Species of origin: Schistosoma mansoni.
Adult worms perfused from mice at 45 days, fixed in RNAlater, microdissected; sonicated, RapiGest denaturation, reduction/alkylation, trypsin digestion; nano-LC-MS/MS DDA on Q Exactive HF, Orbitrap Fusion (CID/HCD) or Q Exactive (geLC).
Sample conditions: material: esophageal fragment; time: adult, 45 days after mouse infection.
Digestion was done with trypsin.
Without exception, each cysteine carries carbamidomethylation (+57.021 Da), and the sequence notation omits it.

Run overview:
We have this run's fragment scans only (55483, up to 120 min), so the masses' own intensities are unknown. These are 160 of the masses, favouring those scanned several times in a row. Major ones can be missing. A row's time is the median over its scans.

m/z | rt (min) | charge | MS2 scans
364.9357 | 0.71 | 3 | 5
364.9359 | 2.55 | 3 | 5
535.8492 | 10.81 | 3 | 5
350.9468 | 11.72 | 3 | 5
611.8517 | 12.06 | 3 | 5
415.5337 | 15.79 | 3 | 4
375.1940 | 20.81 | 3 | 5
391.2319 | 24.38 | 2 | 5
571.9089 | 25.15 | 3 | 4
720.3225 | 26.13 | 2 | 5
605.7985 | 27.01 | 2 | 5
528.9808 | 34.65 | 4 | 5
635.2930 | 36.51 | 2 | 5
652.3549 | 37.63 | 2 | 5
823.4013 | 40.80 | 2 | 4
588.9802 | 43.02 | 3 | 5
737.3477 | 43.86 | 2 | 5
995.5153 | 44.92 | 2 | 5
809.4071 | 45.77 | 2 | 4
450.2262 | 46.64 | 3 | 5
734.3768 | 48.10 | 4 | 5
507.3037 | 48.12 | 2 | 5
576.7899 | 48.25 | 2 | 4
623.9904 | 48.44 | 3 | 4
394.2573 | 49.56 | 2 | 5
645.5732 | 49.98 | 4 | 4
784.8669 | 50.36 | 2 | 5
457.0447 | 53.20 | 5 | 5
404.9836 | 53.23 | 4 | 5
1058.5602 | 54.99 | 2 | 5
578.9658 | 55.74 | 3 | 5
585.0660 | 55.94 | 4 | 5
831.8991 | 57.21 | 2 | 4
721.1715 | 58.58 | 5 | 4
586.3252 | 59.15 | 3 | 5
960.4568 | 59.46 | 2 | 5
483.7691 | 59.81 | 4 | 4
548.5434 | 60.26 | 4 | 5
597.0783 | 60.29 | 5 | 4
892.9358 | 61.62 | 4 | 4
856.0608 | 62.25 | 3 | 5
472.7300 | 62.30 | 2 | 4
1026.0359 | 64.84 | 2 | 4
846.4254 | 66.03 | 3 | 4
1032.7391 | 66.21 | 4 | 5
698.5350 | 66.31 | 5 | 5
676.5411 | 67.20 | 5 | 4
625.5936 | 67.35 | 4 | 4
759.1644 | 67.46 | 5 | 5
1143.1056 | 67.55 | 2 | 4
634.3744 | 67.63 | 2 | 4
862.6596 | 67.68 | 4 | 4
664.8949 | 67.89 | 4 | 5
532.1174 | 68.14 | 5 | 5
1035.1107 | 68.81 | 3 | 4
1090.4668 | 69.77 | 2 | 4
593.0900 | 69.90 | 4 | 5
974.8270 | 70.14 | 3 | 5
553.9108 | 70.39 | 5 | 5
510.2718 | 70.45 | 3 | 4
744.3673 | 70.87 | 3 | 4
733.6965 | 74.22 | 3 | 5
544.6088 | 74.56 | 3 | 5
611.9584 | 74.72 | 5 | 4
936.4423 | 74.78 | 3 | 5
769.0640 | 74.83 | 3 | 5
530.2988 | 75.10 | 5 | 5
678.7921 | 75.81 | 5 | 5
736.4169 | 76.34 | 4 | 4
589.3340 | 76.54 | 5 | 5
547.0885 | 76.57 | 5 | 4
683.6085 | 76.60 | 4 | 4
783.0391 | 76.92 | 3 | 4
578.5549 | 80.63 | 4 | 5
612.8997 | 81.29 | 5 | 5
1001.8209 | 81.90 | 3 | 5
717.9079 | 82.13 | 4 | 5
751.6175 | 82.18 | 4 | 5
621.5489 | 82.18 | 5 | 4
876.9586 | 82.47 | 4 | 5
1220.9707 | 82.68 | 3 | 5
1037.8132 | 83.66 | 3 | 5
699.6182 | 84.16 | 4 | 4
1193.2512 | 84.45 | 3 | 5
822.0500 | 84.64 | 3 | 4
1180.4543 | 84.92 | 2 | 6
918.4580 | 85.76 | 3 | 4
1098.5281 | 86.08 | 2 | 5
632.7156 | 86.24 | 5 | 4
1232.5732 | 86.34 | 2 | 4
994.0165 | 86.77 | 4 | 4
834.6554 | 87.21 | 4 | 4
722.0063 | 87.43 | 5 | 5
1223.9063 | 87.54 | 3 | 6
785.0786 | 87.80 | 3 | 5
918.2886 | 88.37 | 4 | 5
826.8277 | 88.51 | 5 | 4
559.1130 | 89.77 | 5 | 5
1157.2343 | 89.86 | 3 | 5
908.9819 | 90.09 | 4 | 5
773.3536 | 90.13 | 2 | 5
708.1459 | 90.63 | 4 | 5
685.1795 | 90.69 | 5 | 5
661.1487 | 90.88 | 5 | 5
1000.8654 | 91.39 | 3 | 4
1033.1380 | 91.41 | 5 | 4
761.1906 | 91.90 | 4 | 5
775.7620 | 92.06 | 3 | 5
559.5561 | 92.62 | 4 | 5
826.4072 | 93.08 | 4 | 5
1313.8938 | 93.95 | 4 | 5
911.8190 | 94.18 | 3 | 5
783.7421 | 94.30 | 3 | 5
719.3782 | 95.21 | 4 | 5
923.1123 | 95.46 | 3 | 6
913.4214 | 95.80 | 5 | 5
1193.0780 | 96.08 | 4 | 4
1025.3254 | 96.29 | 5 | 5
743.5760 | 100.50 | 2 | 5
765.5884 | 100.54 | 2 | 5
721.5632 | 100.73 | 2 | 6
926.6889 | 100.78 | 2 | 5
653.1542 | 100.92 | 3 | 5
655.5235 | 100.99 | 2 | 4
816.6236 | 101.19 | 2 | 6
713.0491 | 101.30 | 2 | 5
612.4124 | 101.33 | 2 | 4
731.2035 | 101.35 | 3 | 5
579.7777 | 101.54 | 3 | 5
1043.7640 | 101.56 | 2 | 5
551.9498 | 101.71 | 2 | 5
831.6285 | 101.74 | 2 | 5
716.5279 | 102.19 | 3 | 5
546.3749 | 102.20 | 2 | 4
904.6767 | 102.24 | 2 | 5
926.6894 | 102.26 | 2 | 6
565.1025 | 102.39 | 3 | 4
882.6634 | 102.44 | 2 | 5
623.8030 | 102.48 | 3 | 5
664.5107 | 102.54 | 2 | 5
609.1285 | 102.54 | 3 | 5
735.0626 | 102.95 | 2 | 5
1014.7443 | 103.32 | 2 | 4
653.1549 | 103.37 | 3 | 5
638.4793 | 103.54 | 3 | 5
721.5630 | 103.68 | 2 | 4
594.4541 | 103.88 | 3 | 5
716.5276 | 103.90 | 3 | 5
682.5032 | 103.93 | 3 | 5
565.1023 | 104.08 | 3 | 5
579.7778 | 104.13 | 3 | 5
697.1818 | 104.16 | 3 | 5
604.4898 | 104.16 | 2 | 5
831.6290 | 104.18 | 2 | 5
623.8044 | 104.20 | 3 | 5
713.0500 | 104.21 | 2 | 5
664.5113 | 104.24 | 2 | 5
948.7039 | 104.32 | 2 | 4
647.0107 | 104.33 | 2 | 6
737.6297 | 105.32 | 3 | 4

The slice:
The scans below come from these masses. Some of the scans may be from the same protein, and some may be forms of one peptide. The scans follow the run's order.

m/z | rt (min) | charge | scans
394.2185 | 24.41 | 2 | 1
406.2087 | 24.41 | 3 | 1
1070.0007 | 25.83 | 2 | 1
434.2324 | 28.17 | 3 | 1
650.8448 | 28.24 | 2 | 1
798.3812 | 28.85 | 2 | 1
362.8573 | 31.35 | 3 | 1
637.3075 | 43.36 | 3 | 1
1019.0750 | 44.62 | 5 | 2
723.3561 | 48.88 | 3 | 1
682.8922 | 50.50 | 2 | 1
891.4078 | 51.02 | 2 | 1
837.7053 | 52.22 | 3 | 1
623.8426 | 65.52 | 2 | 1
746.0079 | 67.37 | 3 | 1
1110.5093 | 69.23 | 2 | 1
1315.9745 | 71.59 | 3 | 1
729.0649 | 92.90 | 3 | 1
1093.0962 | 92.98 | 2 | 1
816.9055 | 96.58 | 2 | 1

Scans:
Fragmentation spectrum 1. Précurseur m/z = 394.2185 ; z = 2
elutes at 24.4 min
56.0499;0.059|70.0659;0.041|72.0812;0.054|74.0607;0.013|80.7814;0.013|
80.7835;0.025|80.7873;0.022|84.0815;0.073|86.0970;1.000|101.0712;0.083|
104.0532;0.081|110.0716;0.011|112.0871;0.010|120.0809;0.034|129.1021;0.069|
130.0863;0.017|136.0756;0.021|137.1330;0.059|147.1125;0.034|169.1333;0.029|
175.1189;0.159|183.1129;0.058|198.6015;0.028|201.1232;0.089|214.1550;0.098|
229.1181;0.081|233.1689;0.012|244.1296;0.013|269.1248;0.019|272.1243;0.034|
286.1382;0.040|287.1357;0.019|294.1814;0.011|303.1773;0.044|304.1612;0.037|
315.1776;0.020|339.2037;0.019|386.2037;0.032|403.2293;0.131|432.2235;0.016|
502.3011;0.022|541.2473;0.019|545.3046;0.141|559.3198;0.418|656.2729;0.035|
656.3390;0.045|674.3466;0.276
Ranking: {"IDGVVER": "very high"}
Fragment annotation: 175.1189 y(1), 304.1612 y(2), 403.2293 y(3), 502.3011 y(4), 559.3198 y(5), 674.3466 y(6), 229.1181 b(2), 286.1382 b(3), 287.1357 y(2)-NH3, 386.2037 y(3)-NH3, 656.3390 y(6)-H2O, 201.1232 a(2), 272.1243 internal-DGV, 72.0812 imm(V), 86.0970 imm(L/I), 112.0871 imm(R-NH3)

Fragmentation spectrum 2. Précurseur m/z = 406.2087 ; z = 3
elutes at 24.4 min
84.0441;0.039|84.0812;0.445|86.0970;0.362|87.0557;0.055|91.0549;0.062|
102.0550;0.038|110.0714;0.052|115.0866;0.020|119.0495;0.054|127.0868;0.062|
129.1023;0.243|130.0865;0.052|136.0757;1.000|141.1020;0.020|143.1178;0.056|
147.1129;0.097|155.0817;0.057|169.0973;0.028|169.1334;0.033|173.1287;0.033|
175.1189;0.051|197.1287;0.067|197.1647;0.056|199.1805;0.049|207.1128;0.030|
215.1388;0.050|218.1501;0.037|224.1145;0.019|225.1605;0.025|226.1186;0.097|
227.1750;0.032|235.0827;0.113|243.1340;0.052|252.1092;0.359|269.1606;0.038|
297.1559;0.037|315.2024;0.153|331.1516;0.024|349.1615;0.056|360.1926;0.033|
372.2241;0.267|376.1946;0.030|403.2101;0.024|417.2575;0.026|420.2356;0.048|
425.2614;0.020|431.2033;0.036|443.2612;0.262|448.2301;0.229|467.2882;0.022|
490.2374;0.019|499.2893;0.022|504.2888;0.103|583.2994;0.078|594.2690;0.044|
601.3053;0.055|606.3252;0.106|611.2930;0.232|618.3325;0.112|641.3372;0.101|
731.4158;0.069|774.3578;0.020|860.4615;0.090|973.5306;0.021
Ranking: {"NHPVYYAGPAK": "very high"}
Fragment annotation: 147.1129 y(1), 218.1501 y(2), 315.2024 y(3), 372.2241 y(4), 443.2612 y(5), 606.3252 y(6), 252.1092 b(2), 349.1615 b(3), 448.2301 b(4), 611.2930 b(5), 774.3578 b(6), 129.1023 y(1)-H2O, 130.0865 y(1)-NH3, 235.0827 b(2)-NH3, 331.1516 b(3)-H2O, 431.2033 b(4)-NH3, 594.2690 b(5)-NH3, 87.0557 a(1), 224.1145 a(2), 420.2356 a(4), 583.2994 a(5), 127.0868 internal-GP-CO, 141.1020 internal-PA-CO, 155.0817 internal-GP, 169.0973 internal-PA, 169.1334 internal-PV-CO, 197.1287 internal-PV, 226.1186 internal-AGP, 297.1559 internal-AGPA, 360.1926 internal-PVY, 84.0812 imm(K-NH3), 110.0714 imm(H), 136.0757 imm(Y)
Another precursor seems to contribute: KILELNSNRK (3+, m/z 405.58): 417.2575 y(3), 504.2888 y(4), 618.3325 y(5), 731.4158 y(6), 860.4615 y(7)

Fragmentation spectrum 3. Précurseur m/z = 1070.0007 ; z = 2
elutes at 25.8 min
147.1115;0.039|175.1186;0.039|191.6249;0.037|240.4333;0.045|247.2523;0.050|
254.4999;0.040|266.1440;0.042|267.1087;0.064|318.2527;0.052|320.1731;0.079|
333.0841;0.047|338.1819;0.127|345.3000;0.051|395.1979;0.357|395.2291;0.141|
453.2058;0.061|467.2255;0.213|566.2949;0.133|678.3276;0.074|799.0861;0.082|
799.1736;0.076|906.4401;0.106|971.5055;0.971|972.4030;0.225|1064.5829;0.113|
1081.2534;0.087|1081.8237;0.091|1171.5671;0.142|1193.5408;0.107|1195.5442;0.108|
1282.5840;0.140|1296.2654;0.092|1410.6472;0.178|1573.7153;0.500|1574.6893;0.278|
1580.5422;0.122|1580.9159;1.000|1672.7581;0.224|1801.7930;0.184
Ranking: {"ISHEVYQSNEQVTTSSSSR": "high"}
Fragment annotation: 175.1186 y(1), 1195.5442 y(11), 1282.5840 y(12), 1410.6472 y(13), 1573.7153 y(14), 1672.7581 y(15), 1801.7930 y(16), 338.1819 b(3), 467.2255 b(4), 566.2949 b(5), 320.1731 b(3)-H2O, 453.2058 internal-SHEV

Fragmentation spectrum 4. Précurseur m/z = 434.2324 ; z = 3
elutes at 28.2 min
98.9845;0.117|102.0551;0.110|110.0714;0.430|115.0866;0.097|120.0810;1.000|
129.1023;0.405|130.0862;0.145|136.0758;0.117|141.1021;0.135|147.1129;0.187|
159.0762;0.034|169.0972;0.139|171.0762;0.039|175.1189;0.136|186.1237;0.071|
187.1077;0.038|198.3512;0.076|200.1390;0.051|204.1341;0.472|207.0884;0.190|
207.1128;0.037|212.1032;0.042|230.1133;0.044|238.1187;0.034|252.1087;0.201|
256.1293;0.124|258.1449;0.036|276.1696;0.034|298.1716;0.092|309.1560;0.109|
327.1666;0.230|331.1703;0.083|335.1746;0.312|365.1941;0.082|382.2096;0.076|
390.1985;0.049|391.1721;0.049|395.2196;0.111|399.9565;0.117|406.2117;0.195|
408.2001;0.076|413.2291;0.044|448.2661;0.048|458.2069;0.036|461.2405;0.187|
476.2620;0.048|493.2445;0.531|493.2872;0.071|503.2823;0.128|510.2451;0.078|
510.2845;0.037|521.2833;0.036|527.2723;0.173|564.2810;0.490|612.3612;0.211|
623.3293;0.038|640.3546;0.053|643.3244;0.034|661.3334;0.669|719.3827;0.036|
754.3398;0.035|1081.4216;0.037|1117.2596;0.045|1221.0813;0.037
Ranking: {"FKHNLPASAMGK": "very high"}
Fragment annotation: 147.1129 y(1), 204.1341 y(2), 335.1746 y(3), 406.2117 y(4), 493.2445 y(5), 564.2810 y(6), 661.3334 y(7), 331.1703 y(7)^2, 276.1696 b(2), 413.2291 b(3), 527.2723 b(4), 640.3546 b(5), 129.1023 y(1)-H2O, 130.0862 y(1)-NH3, 186.1237 y(2)-H2O, 187.1077 y(2)-NH3, 238.1187 y(5)-H2O^2, 643.3244 y(7)-H2O, 395.2196 b(3)-H2O, 510.2451 b(4)-NH3, 623.3293 b(5)-NH3, 612.3612 a(5), 141.1021 internal-PA-CO, 159.0762 internal-AS, 169.0972 internal-PA, 212.1032 internal-ASA-H2O, 230.1133 internal-ASA, 252.1087 internal-HN, 256.1293 internal-PAS, 327.1666 internal-PASA, 365.1941 internal-HNL, 458.2069 internal-PASAM, 493.2872 internal-KHNL, 110.0714 imm(H), 120.0810 imm(F)

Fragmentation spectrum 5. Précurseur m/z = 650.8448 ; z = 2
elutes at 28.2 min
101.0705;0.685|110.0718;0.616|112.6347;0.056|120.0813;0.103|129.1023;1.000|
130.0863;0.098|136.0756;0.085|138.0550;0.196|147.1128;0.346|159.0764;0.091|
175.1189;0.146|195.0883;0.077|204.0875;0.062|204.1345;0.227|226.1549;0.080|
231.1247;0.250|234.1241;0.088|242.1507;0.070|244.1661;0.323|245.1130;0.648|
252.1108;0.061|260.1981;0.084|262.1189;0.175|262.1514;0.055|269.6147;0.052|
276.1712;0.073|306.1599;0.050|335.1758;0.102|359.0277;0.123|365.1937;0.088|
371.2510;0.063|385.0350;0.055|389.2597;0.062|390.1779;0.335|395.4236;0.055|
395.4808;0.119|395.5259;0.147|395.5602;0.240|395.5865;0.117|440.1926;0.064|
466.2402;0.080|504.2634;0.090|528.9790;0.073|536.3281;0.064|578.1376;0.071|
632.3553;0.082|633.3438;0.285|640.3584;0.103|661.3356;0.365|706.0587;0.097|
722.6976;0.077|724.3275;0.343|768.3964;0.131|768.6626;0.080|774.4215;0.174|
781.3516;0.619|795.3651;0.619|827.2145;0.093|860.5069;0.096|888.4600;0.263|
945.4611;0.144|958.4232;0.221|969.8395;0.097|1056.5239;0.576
Same neutral mass as scan 4, in a different charge state and at about the same time. Recurring here: scan 4's b(2), b(5), y(1), y(2), y(3) and y(7).
Ranking: {"FKHNLPASAMGK": "very high"}
Fragment annotation: 147.1128 y(1), 204.1345 y(2), 335.1758 y(3), 661.3356 y(7), 774.4215 y(8), 888.4600 y(9), 276.1712 b(2), 640.3584 b(5), 129.1023 y(1)-H2O, 130.0863 y(1)-NH3, 504.2634 y(10)-H2O^2, 365.1937 internal-HNL, 110.0718 imm(H), 120.0813 imm(F)

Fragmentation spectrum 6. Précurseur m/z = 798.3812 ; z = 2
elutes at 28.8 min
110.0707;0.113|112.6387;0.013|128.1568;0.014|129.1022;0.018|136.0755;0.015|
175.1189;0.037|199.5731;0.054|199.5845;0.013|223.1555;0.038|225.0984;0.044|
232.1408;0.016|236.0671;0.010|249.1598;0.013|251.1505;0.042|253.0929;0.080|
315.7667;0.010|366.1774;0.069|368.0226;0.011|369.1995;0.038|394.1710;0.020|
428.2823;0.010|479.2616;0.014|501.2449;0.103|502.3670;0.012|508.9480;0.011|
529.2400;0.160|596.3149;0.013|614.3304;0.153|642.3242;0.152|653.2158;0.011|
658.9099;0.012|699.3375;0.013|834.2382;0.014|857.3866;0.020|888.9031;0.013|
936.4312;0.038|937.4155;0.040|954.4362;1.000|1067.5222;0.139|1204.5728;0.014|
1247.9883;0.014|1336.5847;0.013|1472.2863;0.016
Ranking: {"YLDHLPSTGNEHGR": "very high"}
Fragment annotation: 175.1189 y(1), 232.1408 y(2), 369.1995 y(3), 857.3866 y(8), 954.4362 y(9), 1067.5222 y(10), 1204.5728 y(11), 529.2400 b(4), 642.3242 b(5), 936.4312 y(9)-H2O, 937.4155 y(9)-NH3, 249.1598 a(2), 501.2449 a(4), 614.3304 a(5), 223.1555 internal-HL-CO, 225.0984 internal-DH-CO, 251.1505 internal-HL, 253.0929 internal-DH, 366.1774 internal-LDH, 479.2616 internal-LDHL, 110.0707 imm(H), 136.0755 imm(Y)

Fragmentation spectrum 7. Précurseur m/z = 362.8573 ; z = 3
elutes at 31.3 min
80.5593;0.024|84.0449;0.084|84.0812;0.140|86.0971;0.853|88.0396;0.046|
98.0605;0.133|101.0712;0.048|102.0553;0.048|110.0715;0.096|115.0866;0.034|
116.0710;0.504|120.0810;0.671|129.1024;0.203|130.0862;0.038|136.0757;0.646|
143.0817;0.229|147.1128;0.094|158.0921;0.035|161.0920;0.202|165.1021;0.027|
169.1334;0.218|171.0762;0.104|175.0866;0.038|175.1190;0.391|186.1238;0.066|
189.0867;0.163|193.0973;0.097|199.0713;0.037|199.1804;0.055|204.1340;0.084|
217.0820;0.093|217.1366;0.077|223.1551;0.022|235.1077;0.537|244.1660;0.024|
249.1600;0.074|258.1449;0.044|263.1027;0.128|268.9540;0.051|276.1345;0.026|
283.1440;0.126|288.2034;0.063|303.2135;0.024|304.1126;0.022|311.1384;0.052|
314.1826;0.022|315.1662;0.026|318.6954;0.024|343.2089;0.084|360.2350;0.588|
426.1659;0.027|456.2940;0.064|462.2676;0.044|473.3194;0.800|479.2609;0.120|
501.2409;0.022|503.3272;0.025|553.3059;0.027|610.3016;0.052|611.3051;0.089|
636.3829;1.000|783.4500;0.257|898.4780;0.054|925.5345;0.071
Ranking: {"STDFYLGKR": "very high"}
Fragment annotation: 175.1190 y(1), 303.2135 y(2), 360.2350 y(3), 473.3194 y(4), 636.3829 y(5), 318.6954 y(5)^2, 783.4500 y(6), 898.4780 y(7), 189.0867 b(2), 304.1126 b(3), 158.0921 y(1)-NH3, 343.2089 y(3)-NH3, 456.2940 y(4)-NH3, 171.0762 b(2)-H2O, 161.0920 a(2), 186.1238 internal-GK, 199.0713 internal-TD-H2O, 217.0820 internal-TD, 235.1077 internal-DF-CO, 263.1027 internal-DF, 283.1440 internal-FY-CO, 311.1384 internal-FY, 426.1659 internal-DFY, 462.2676 internal-YLGK, 84.0812 imm(K-NH3), 86.0971 imm(L/I), 88.0396 imm(D), 120.0810 imm(F), 136.0757 imm(Y)

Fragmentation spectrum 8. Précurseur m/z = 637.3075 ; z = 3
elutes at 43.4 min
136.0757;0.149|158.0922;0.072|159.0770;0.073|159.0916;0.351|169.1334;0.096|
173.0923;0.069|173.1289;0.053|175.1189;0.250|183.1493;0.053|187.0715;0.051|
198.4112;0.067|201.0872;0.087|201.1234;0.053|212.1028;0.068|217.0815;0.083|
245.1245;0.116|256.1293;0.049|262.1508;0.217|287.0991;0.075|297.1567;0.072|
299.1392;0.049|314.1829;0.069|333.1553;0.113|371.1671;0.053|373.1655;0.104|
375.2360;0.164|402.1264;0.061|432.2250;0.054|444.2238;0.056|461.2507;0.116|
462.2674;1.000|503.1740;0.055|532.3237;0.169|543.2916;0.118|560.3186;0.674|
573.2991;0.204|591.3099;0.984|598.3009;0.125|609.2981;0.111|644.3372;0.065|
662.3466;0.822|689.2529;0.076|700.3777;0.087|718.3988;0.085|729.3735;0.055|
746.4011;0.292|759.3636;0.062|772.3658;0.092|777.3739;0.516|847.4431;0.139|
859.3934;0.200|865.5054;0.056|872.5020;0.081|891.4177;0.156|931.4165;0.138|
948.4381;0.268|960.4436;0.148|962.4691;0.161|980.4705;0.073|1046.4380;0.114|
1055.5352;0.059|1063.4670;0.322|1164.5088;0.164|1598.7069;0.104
Ranking: {"KGQFVWTDGNDAESISR": "very high"}
Fragment annotation: 175.1189 y(1), 262.1508 y(2), 375.2360 y(3), 462.2674 y(4), 591.3099 y(5), 662.3466 y(6), 777.3739 y(7), 891.4177 y(8), 948.4381 y(9), 1063.4670 y(10), 1164.5088 y(11), 314.1829 b(3), 461.2507 b(4), 560.3186 b(5), 746.4011 b(6), 847.4431 b(7), 962.4691 b(8), 158.0922 y(1)-NH3, 245.1245 y(2)-NH3, 573.2991 y(5)-H2O, 644.3372 y(6)-H2O, 759.3636 y(7)-H2O, 931.4165 y(9)-NH3, 1046.4380 y(10)-NH3, 297.1567 b(3)-NH3, 444.2238 b(4)-NH3, 543.2916 b(5)-NH3, 729.3735 b(6)-NH3, 859.3934 b(16)-H2O^2, 532.3237 a(5), 718.3988 a(6), 159.0770 internal-DA-CO, 173.0923 internal-AE-CO, 173.1289 internal-SI-CO, 187.0715 internal-DA, 201.0872 internal-AE, 201.1234 internal-SI, 217.0815 internal-TD, 287.0991 internal-DGN, 333.1553 internal-GQF, 402.1264 internal-DGND, 432.2250 internal-GQFV, 159.0916 imm(W)

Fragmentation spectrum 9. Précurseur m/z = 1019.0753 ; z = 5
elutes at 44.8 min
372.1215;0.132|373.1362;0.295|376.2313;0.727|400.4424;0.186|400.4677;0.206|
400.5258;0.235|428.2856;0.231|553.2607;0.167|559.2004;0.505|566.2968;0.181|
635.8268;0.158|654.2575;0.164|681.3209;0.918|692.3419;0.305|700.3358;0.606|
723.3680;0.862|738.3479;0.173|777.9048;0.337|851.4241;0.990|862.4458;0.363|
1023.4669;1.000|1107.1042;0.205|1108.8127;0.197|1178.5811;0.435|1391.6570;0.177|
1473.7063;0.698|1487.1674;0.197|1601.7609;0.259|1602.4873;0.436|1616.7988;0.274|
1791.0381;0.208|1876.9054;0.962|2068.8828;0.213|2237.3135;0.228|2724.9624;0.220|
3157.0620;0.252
Ranking: unassigned

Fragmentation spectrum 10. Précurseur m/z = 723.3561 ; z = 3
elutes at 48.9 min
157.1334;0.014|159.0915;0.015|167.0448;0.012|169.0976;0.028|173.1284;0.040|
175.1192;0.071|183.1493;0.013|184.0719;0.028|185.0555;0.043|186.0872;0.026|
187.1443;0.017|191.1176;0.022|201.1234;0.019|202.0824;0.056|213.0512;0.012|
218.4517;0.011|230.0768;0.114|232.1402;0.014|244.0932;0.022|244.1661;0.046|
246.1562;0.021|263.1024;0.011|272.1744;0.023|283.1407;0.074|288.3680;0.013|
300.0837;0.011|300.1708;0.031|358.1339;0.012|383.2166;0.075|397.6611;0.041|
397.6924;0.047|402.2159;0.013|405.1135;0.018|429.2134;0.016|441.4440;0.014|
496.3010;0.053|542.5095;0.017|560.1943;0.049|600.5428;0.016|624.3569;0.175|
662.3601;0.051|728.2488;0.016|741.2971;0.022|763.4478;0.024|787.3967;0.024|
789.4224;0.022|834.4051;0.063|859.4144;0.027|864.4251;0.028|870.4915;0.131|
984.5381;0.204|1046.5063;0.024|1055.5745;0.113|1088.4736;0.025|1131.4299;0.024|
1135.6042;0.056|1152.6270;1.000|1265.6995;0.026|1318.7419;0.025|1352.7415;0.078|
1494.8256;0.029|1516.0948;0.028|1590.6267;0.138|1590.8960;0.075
Ranking: {"NDSNENAASLPANFVQLHAR": "very high"}
Fragment annotation: 175.1192 y(1), 246.1562 y(2), 383.2166 y(3), 496.3010 y(4), 624.3569 y(5), 870.4915 y(7), 984.5381 y(8), 1055.5745 y(9), 1152.6270 y(10), 1352.7415 y(12), 1494.8256 y(14), 230.0768 b(2), 560.1943 b(5), 1135.6042 y(10)-NH3, 213.0512 b(2)-NH3, 300.0837 b(3)-NH3, 728.2488 b(7)-NH3, 202.0824 a(2), 169.0976 internal-PA, 173.1284 internal-SL-CO, 186.0872 internal-NA, 201.1234 internal-SL, 244.0932 internal-NE, 283.1407 internal-PAN, 358.1339 internal-NEN

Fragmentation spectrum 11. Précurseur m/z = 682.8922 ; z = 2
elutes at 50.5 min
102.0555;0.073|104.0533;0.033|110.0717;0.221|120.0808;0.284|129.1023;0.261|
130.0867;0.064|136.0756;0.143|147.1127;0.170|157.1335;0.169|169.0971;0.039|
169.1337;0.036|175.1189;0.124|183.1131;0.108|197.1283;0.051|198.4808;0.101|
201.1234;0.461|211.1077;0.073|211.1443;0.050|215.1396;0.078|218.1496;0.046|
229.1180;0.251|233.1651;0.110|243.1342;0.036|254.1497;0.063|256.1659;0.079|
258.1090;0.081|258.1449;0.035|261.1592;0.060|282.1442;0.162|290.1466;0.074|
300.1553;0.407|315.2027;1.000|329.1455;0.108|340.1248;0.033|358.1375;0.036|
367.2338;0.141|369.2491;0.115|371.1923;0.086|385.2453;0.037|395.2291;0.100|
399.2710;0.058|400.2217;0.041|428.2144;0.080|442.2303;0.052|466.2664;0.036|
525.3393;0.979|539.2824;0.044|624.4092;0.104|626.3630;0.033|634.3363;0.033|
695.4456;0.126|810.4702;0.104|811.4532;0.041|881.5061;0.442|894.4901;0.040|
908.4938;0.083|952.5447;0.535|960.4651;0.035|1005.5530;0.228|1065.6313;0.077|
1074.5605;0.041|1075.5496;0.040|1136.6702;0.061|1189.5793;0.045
Ranking: {"EVAIAADAVPLPAK": "very high"}
Fragment annotation: 147.1127 y(1), 218.1496 y(2), 315.2027 y(3), 525.3393 y(5), 624.4092 y(6), 695.4456 y(7), 810.4702 y(8), 881.5061 y(9), 952.5447 y(10), 1065.6313 y(11), 1136.6702 y(12), 229.1180 b(2), 300.1553 b(3), 129.1023 y(1)-H2O, 130.0867 y(1)-NH3, 211.1077 b(2)-H2O, 282.1442 b(3)-H2O, 395.2291 b(4)-H2O, 466.2664 b(5)-H2O, 102.0555 a(1), 201.1234 a(2), 169.0971 internal-PA, 169.1337 internal-VP-CO, 197.1283 internal-VP, 211.1443 internal-PL, 256.1659 internal-AIA, 258.1090 internal-AAD, 329.1455 internal-AADA, 371.1923 internal-IAAD

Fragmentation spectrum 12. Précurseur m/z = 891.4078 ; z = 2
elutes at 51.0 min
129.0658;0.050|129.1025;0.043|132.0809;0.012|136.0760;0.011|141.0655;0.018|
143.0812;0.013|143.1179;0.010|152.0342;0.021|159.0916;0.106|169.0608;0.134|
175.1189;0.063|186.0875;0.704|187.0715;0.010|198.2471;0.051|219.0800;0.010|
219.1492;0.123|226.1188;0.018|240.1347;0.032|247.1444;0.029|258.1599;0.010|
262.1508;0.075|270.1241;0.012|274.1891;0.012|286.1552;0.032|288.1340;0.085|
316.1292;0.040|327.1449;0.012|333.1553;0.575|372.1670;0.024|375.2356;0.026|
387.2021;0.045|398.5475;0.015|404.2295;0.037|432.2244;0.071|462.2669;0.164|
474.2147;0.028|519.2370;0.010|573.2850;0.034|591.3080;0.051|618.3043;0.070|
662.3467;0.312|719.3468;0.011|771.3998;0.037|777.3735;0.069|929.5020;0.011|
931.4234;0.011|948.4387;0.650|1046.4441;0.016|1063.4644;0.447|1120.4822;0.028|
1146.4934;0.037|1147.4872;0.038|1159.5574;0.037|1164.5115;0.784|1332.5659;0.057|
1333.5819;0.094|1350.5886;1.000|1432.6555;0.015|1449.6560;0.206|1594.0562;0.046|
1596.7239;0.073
Against scan 8, the neutral mass is about 128.10 Da lighter. Recurring here: scan 8's y(3), y(4), y(5), y(6), y(7), y(9), y(10) and y(11). Shifted by that mass: that scan's b(3) to 186.0875 (b(2) here), b(4) to 333.1553 (b(3) here), b(5) to 432.2244 (b(4) here), b(6) to 618.3043 (b(5) here), b(7) to 719.3468 (b(6) here).
Ranking: {"GQFVWTDGNDAESISR": "very high"}
Fragment annotation: 175.1189 y(1), 262.1508 y(2), 375.2356 y(3), 462.2669 y(4), 591.3080 y(5), 662.3467 y(6), 777.3735 y(7), 948.4387 y(9), 1063.4644 y(10), 1164.5115 y(11), 1350.5886 y(12), 1449.6560 y(13), 1596.7239 y(14), 186.0875 b(2), 333.1553 b(3), 432.2244 b(4), 618.3043 b(5), 719.3468 b(6), 1046.4441 y(10)-NH3, 1146.4934 y(11)-H2O, 1147.4872 y(11)-NH3, 169.0608 b(2)-NH3, 316.1292 b(3)-NH3, 404.2295 a(4), 187.0715 internal-DA, 219.1492 internal-FV-CO, 247.1444 internal-FV, 258.1599 internal-VW-CO, 270.1241 internal-WT-H2O, 286.1552 internal-VW, 288.1340 internal-WT, 387.2021 internal-VWT, 159.0916 imm(W)

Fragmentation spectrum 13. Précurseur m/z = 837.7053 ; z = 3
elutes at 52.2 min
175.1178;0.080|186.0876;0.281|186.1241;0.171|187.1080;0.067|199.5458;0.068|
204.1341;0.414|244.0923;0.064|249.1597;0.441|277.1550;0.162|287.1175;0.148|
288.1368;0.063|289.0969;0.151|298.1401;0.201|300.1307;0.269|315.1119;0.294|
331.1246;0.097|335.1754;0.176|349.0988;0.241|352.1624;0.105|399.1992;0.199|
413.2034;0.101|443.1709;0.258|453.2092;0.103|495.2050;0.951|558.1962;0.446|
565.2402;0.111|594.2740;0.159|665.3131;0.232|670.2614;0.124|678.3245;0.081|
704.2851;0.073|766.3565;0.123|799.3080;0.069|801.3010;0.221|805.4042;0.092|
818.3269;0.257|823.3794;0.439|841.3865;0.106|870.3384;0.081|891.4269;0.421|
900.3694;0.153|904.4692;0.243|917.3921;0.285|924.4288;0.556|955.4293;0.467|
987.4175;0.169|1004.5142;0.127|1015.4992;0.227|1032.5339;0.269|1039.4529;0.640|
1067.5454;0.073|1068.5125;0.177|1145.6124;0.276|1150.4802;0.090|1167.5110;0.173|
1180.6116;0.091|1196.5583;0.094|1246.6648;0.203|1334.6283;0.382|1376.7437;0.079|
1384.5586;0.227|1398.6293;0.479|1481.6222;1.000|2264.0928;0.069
Ranking: {"NANVACGMVLPGCQDTGTAVCMGK": "very high"}
Fragment annotation: 204.1341 y(2), 335.1754 y(3), 495.2050 y(4), 594.2740 y(5), 665.3131 y(6), 766.3565 y(7), 823.3794 y(8), 924.4288 y(9), 1039.4529 y(10), 1167.5110 y(11), 1384.5586 y(13), 1481.6222 y(14), 186.0876 b(2), 300.1307 b(3), 399.1992 b(4), 818.3269 b(8), 917.3921 b(9), 186.1241 y(2)-H2O, 187.1080 y(2)-NH3, 1150.4802 y(11)-NH3, 453.2092 b(5)-NH3, 670.2614 b(7)-NH3, 801.3010 b(8)-NH3, 900.3694 b(9)-NH3, 244.0923 internal-QD, 288.1368 internal-GMV, 289.0969 internal-CQ, 315.1119 internal-PGC, 349.0988 internal-CGM, 443.1709 internal-PGCQ, 558.1962 internal-PGCQD
Another precursor seems to contribute: VSELTIQVNTLTNDK (2+, m/z 837.95): 805.4042 y(7), 904.4692 y(8), 1032.5339 y(9), 1145.6124 y(10), 1246.6648 y(11)

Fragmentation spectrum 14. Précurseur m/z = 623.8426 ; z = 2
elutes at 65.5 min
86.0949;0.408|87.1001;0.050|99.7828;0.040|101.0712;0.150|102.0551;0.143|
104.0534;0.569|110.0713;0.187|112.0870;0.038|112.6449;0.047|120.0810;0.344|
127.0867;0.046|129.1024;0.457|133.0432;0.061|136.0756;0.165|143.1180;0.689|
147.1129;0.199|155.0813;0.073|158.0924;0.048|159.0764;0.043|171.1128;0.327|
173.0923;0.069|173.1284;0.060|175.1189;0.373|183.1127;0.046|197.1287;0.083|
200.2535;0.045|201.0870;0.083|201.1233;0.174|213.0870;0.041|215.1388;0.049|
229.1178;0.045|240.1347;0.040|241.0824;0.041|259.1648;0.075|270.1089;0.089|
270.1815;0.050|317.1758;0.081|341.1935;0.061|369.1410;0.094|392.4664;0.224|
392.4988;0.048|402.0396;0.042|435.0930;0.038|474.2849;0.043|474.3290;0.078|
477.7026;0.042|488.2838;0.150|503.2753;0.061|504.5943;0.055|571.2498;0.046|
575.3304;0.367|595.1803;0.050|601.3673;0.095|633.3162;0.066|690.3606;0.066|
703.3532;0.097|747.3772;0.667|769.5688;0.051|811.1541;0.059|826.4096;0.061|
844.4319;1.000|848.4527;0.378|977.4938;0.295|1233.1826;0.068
Ranking: {"GIVEDMQTLIK": "high"}
Fragment annotation: 147.1129 y(1), 474.3290 y(4), 848.4527 y(7), 977.4938 y(8), 171.1128 b(2), 270.1815 b(3), 129.1024 y(1)-H2O, 143.1180 a(2), 86.0949 imm(L/I), 101.0712 imm(Q), 102.0551 imm(E), 104.0534 imm(M)

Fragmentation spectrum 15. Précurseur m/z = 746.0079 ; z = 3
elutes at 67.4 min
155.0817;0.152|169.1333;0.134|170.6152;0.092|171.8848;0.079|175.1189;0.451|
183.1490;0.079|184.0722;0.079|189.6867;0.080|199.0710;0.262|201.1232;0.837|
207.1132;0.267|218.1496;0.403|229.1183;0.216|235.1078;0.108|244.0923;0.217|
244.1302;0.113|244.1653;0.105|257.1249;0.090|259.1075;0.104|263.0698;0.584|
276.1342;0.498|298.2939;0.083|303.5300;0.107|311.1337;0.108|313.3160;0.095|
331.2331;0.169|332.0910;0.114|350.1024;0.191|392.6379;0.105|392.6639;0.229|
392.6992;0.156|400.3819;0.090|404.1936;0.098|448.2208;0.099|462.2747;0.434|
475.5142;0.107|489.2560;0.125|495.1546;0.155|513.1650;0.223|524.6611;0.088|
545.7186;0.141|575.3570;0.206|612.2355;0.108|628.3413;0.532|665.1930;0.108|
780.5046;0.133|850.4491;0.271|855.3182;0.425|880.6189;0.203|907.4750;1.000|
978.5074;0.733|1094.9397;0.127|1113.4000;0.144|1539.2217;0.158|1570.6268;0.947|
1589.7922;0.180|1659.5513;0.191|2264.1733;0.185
Ranking: {"M(+15.99)DSYVDQFQQAGGSMIMLAK": "very high"}
Fragment annotation: 218.1496 y(2), 331.2331 y(3), 462.2747 y(4), 575.3570 y(5), 850.4491 y(8), 907.4750 y(9), 978.5074 y(10), 263.0698 b(2), 350.1024 b(3), 513.1650 b(4), 612.2355 b(5), 855.3182 b(7), 201.1232 y(2)-NH3, 199.0710 b(2)-CH4SO, 332.0910 b(3)-H2O, 495.1546 b(4)-H2O, 244.0923 internal-DQ, 257.1249 internal-QQ, 276.1342 internal-QF, 404.1936 internal-QFQ, 489.2560 internal-MIML

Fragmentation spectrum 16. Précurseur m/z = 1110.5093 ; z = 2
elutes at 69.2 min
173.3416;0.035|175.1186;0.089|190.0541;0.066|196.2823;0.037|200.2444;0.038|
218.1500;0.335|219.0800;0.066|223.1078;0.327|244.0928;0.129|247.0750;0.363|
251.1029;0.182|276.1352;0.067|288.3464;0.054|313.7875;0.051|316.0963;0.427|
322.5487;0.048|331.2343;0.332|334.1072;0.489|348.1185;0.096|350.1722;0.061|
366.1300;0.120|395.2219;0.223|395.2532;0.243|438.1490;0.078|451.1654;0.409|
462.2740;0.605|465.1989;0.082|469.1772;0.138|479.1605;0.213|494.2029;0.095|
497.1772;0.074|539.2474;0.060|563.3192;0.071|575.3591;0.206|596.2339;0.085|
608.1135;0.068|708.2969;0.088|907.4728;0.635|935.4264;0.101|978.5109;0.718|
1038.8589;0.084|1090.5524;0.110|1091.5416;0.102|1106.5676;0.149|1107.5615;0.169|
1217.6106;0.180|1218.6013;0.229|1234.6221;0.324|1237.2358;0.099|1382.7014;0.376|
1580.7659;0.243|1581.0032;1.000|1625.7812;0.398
Relative to scan 15, the neutral mass is about 16.00 Da lighter. Shared peaks include scan 15's y(2), y(3), y(4), y(5), y(9) and y(10). Shifted by that mass: scan 15's b(2) to 247.0750, b(3) to 334.1072, b(5) to 596.2339.
Ranking: {"MDSYVDQFQQAGGSMIMLAK": "very high"}
Fragment annotation: 218.1500 y(2), 331.2343 y(3), 462.2740 y(4), 575.3591 y(5), 907.4728 y(9), 978.5109 y(10), 1106.5676 y(11), 1234.6221 y(12), 247.0750 b(2), 334.1072 b(3), 596.2339 b(5), 1217.6106 y(12)-NH3, 316.0963 b(3)-H2O, 479.1605 b(4)-H2O, 219.0800 a(2), 223.1078 internal-SY-CO, 244.0928 internal-DQ, 251.1029 internal-SY, 276.1352 internal-QF, 348.1185 internal-DSY-H2O, 350.1722 internal-SYV, 366.1300 internal-DSY, 465.1989 internal-DSYV, 1107.5615 y(11) iso1

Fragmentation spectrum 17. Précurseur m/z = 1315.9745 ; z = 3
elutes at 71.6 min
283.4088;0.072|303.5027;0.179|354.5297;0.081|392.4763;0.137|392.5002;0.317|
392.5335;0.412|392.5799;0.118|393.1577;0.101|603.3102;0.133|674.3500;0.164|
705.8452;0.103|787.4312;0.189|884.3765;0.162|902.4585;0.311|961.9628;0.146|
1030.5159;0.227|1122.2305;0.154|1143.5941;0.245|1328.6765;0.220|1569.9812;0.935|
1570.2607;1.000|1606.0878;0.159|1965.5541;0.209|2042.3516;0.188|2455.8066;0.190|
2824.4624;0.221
Ranking: {"SIAEANATAVDIDHSTLSSSSSTSGVQNALQDLAGEIER selected as M+1": "low"}
Fragment annotation: 603.3102 y(5), 674.3500 y(6), 787.4312 y(7), 902.4585 y(8), 1030.5159 y(9), 1143.5941 y(10), 1328.6765 y(12)

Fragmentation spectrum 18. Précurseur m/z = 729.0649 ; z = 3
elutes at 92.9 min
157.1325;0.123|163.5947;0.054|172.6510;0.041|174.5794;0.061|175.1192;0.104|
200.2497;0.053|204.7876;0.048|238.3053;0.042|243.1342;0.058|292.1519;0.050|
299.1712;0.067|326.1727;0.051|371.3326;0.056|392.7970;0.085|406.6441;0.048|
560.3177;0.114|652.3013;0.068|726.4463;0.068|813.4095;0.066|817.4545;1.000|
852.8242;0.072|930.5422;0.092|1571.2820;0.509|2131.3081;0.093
Ranking: {"ALNDTAVQVIETISGLSNALR": "high"}
Fragment annotation: 175.1192 y(1), 560.3177 y(5), 817.4545 y(8), 930.5422 y(9), 299.1712 b(3), 813.4095 b(8), 157.1325 a(2), 243.1342 internal-IE

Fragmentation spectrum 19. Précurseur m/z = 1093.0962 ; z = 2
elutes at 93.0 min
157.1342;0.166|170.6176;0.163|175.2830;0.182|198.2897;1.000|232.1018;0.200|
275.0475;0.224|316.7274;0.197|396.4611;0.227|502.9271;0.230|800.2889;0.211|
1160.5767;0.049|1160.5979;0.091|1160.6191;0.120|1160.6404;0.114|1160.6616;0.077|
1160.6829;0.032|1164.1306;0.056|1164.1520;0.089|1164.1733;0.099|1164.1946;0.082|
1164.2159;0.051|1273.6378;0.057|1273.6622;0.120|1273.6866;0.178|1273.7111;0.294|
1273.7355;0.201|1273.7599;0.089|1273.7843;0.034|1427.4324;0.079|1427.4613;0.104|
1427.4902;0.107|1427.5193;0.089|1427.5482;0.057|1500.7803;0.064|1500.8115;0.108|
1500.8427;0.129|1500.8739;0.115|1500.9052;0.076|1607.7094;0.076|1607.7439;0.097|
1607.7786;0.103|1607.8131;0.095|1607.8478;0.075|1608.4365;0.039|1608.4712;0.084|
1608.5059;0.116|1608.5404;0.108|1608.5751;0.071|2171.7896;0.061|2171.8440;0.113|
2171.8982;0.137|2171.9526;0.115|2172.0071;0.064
Ranking: {"ALNDTAVQVIETISGLSNALR": "low"}
Fragment annotation: 1160.6191 y(11), 1273.7111 y(12), 1500.8427 y(14), 1607.8478 b(16)-H2O, 157.1342 a(2)

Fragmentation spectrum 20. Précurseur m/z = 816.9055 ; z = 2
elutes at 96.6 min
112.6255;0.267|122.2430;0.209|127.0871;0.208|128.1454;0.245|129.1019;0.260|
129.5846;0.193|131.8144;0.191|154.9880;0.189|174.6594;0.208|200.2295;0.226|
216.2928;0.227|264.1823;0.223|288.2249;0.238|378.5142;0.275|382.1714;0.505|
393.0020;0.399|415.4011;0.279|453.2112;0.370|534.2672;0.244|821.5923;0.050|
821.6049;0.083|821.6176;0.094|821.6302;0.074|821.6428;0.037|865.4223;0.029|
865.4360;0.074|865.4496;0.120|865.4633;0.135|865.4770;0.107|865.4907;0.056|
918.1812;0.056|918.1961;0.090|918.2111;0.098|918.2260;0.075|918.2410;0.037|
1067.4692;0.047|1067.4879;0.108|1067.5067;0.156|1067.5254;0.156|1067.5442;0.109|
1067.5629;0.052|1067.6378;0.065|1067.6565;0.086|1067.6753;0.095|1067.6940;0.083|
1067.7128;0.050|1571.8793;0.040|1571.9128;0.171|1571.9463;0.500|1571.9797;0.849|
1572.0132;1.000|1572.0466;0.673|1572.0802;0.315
Ranking: {"(-17.03)-QAAQALSDAFLDLMR": "high"}
Fragment annotation: 534.2672 y(4), 865.4633 y(7), 1067.5254 y(9), 382.1714 b(4), 453.2112 b(5)

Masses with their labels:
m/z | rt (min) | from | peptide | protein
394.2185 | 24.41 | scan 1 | IDGVVER | Large ribosomal subunit protein eL33 (G4LY60)
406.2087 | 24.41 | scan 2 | NHPVYYAGPAK | fumarate hydratase (G4VB23)
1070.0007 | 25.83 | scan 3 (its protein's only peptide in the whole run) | ISHEVYQSNEQVTTSSSSR | Dolichyl-diphosphooligosaccharide--protein glycosyltransferase subunit KCP2 (G4VG84) (rests on one peptide)
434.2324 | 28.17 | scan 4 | FKHNLPASAMGK | Large ribosomal subunit protein eL33 (G4LY60)
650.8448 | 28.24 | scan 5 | FKHNLPASAMGK | Large ribosomal subunit protein eL33 (G4LY60)
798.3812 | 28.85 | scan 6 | YLDHLPSTGNEHGR | fumarate hydratase (G4VB23)
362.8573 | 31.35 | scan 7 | STDFYLGKR | Large ribosomal subunit protein eL33 (G4LY60)
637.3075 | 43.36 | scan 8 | KGQFVWTDGNDAESISR | fumarate hydratase (G4VB23)
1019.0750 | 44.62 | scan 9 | not assigned | -
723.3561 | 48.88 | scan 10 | NDSNENAASLPANFVQLHAR | Putative talin (A0A3Q0KS78)
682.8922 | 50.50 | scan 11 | EVAIAADAVPLPAK | Putative talin (A0A3Q0KS78)
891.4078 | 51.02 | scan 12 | GQFVWTDGNDAESISR | fumarate hydratase (G4VB23)
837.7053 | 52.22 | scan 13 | NANVACGMVLPGCQDTGTAVCMGK | fumarate hydratase (G4VB23)
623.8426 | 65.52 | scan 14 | GIVEDMQTLIK | Putative talin (A0A3Q0KS78)
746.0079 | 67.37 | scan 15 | M(+15.99)DSYVDQFQQAGGSMIMLAK | fumarate hydratase (G4VB23)
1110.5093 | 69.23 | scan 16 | MDSYVDQFQQAGGSMIMLAK | fumarate hydratase (G4VB23)
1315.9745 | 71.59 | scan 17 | SIAEANATAVDIDHSTLSSSSSTSGVQNALQDLAGEIER selected as M+1 (uncertain) | Putative talin (A0A3Q0KS78), if the peptide is right
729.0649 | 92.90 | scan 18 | ALNDTAVQVIETISGLSNALR | Putative talin (A0A3Q0KS78)
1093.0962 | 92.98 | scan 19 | ALNDTAVQVIETISGLSNALR (uncertain) | Putative talin (A0A3Q0KS78), if the peptide is right
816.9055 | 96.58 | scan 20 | (-17.03)-QAAQALSDAFLDLMR | Putative talin (A0A3Q0KS78)

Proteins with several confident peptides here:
- Scans 1, 4, 5 and 7: 3 peptides of Large ribosomal subunit protein eL33 (G4LY60). These scans cover residues 47-53, 55-63 and 106-117 of its 128 residues.
- Scans 2, 6, 8, 12, 13, 15 and 16: 6 peptides of fumarate hydratase (G4VB23). These scans cover residues 122-162, 281-294, 445-455 and 473-492 of its 570 residues.
- Scans 10, 11, 14, 18 and 20: 5 peptides of Putative talin (A0A3Q0KS78). These scans cover residues 657-671, 860-873, 2250-2269, 2447-2457 and 2558-2578 of its 3246 residues. Scans 17 and 19 may belong here too.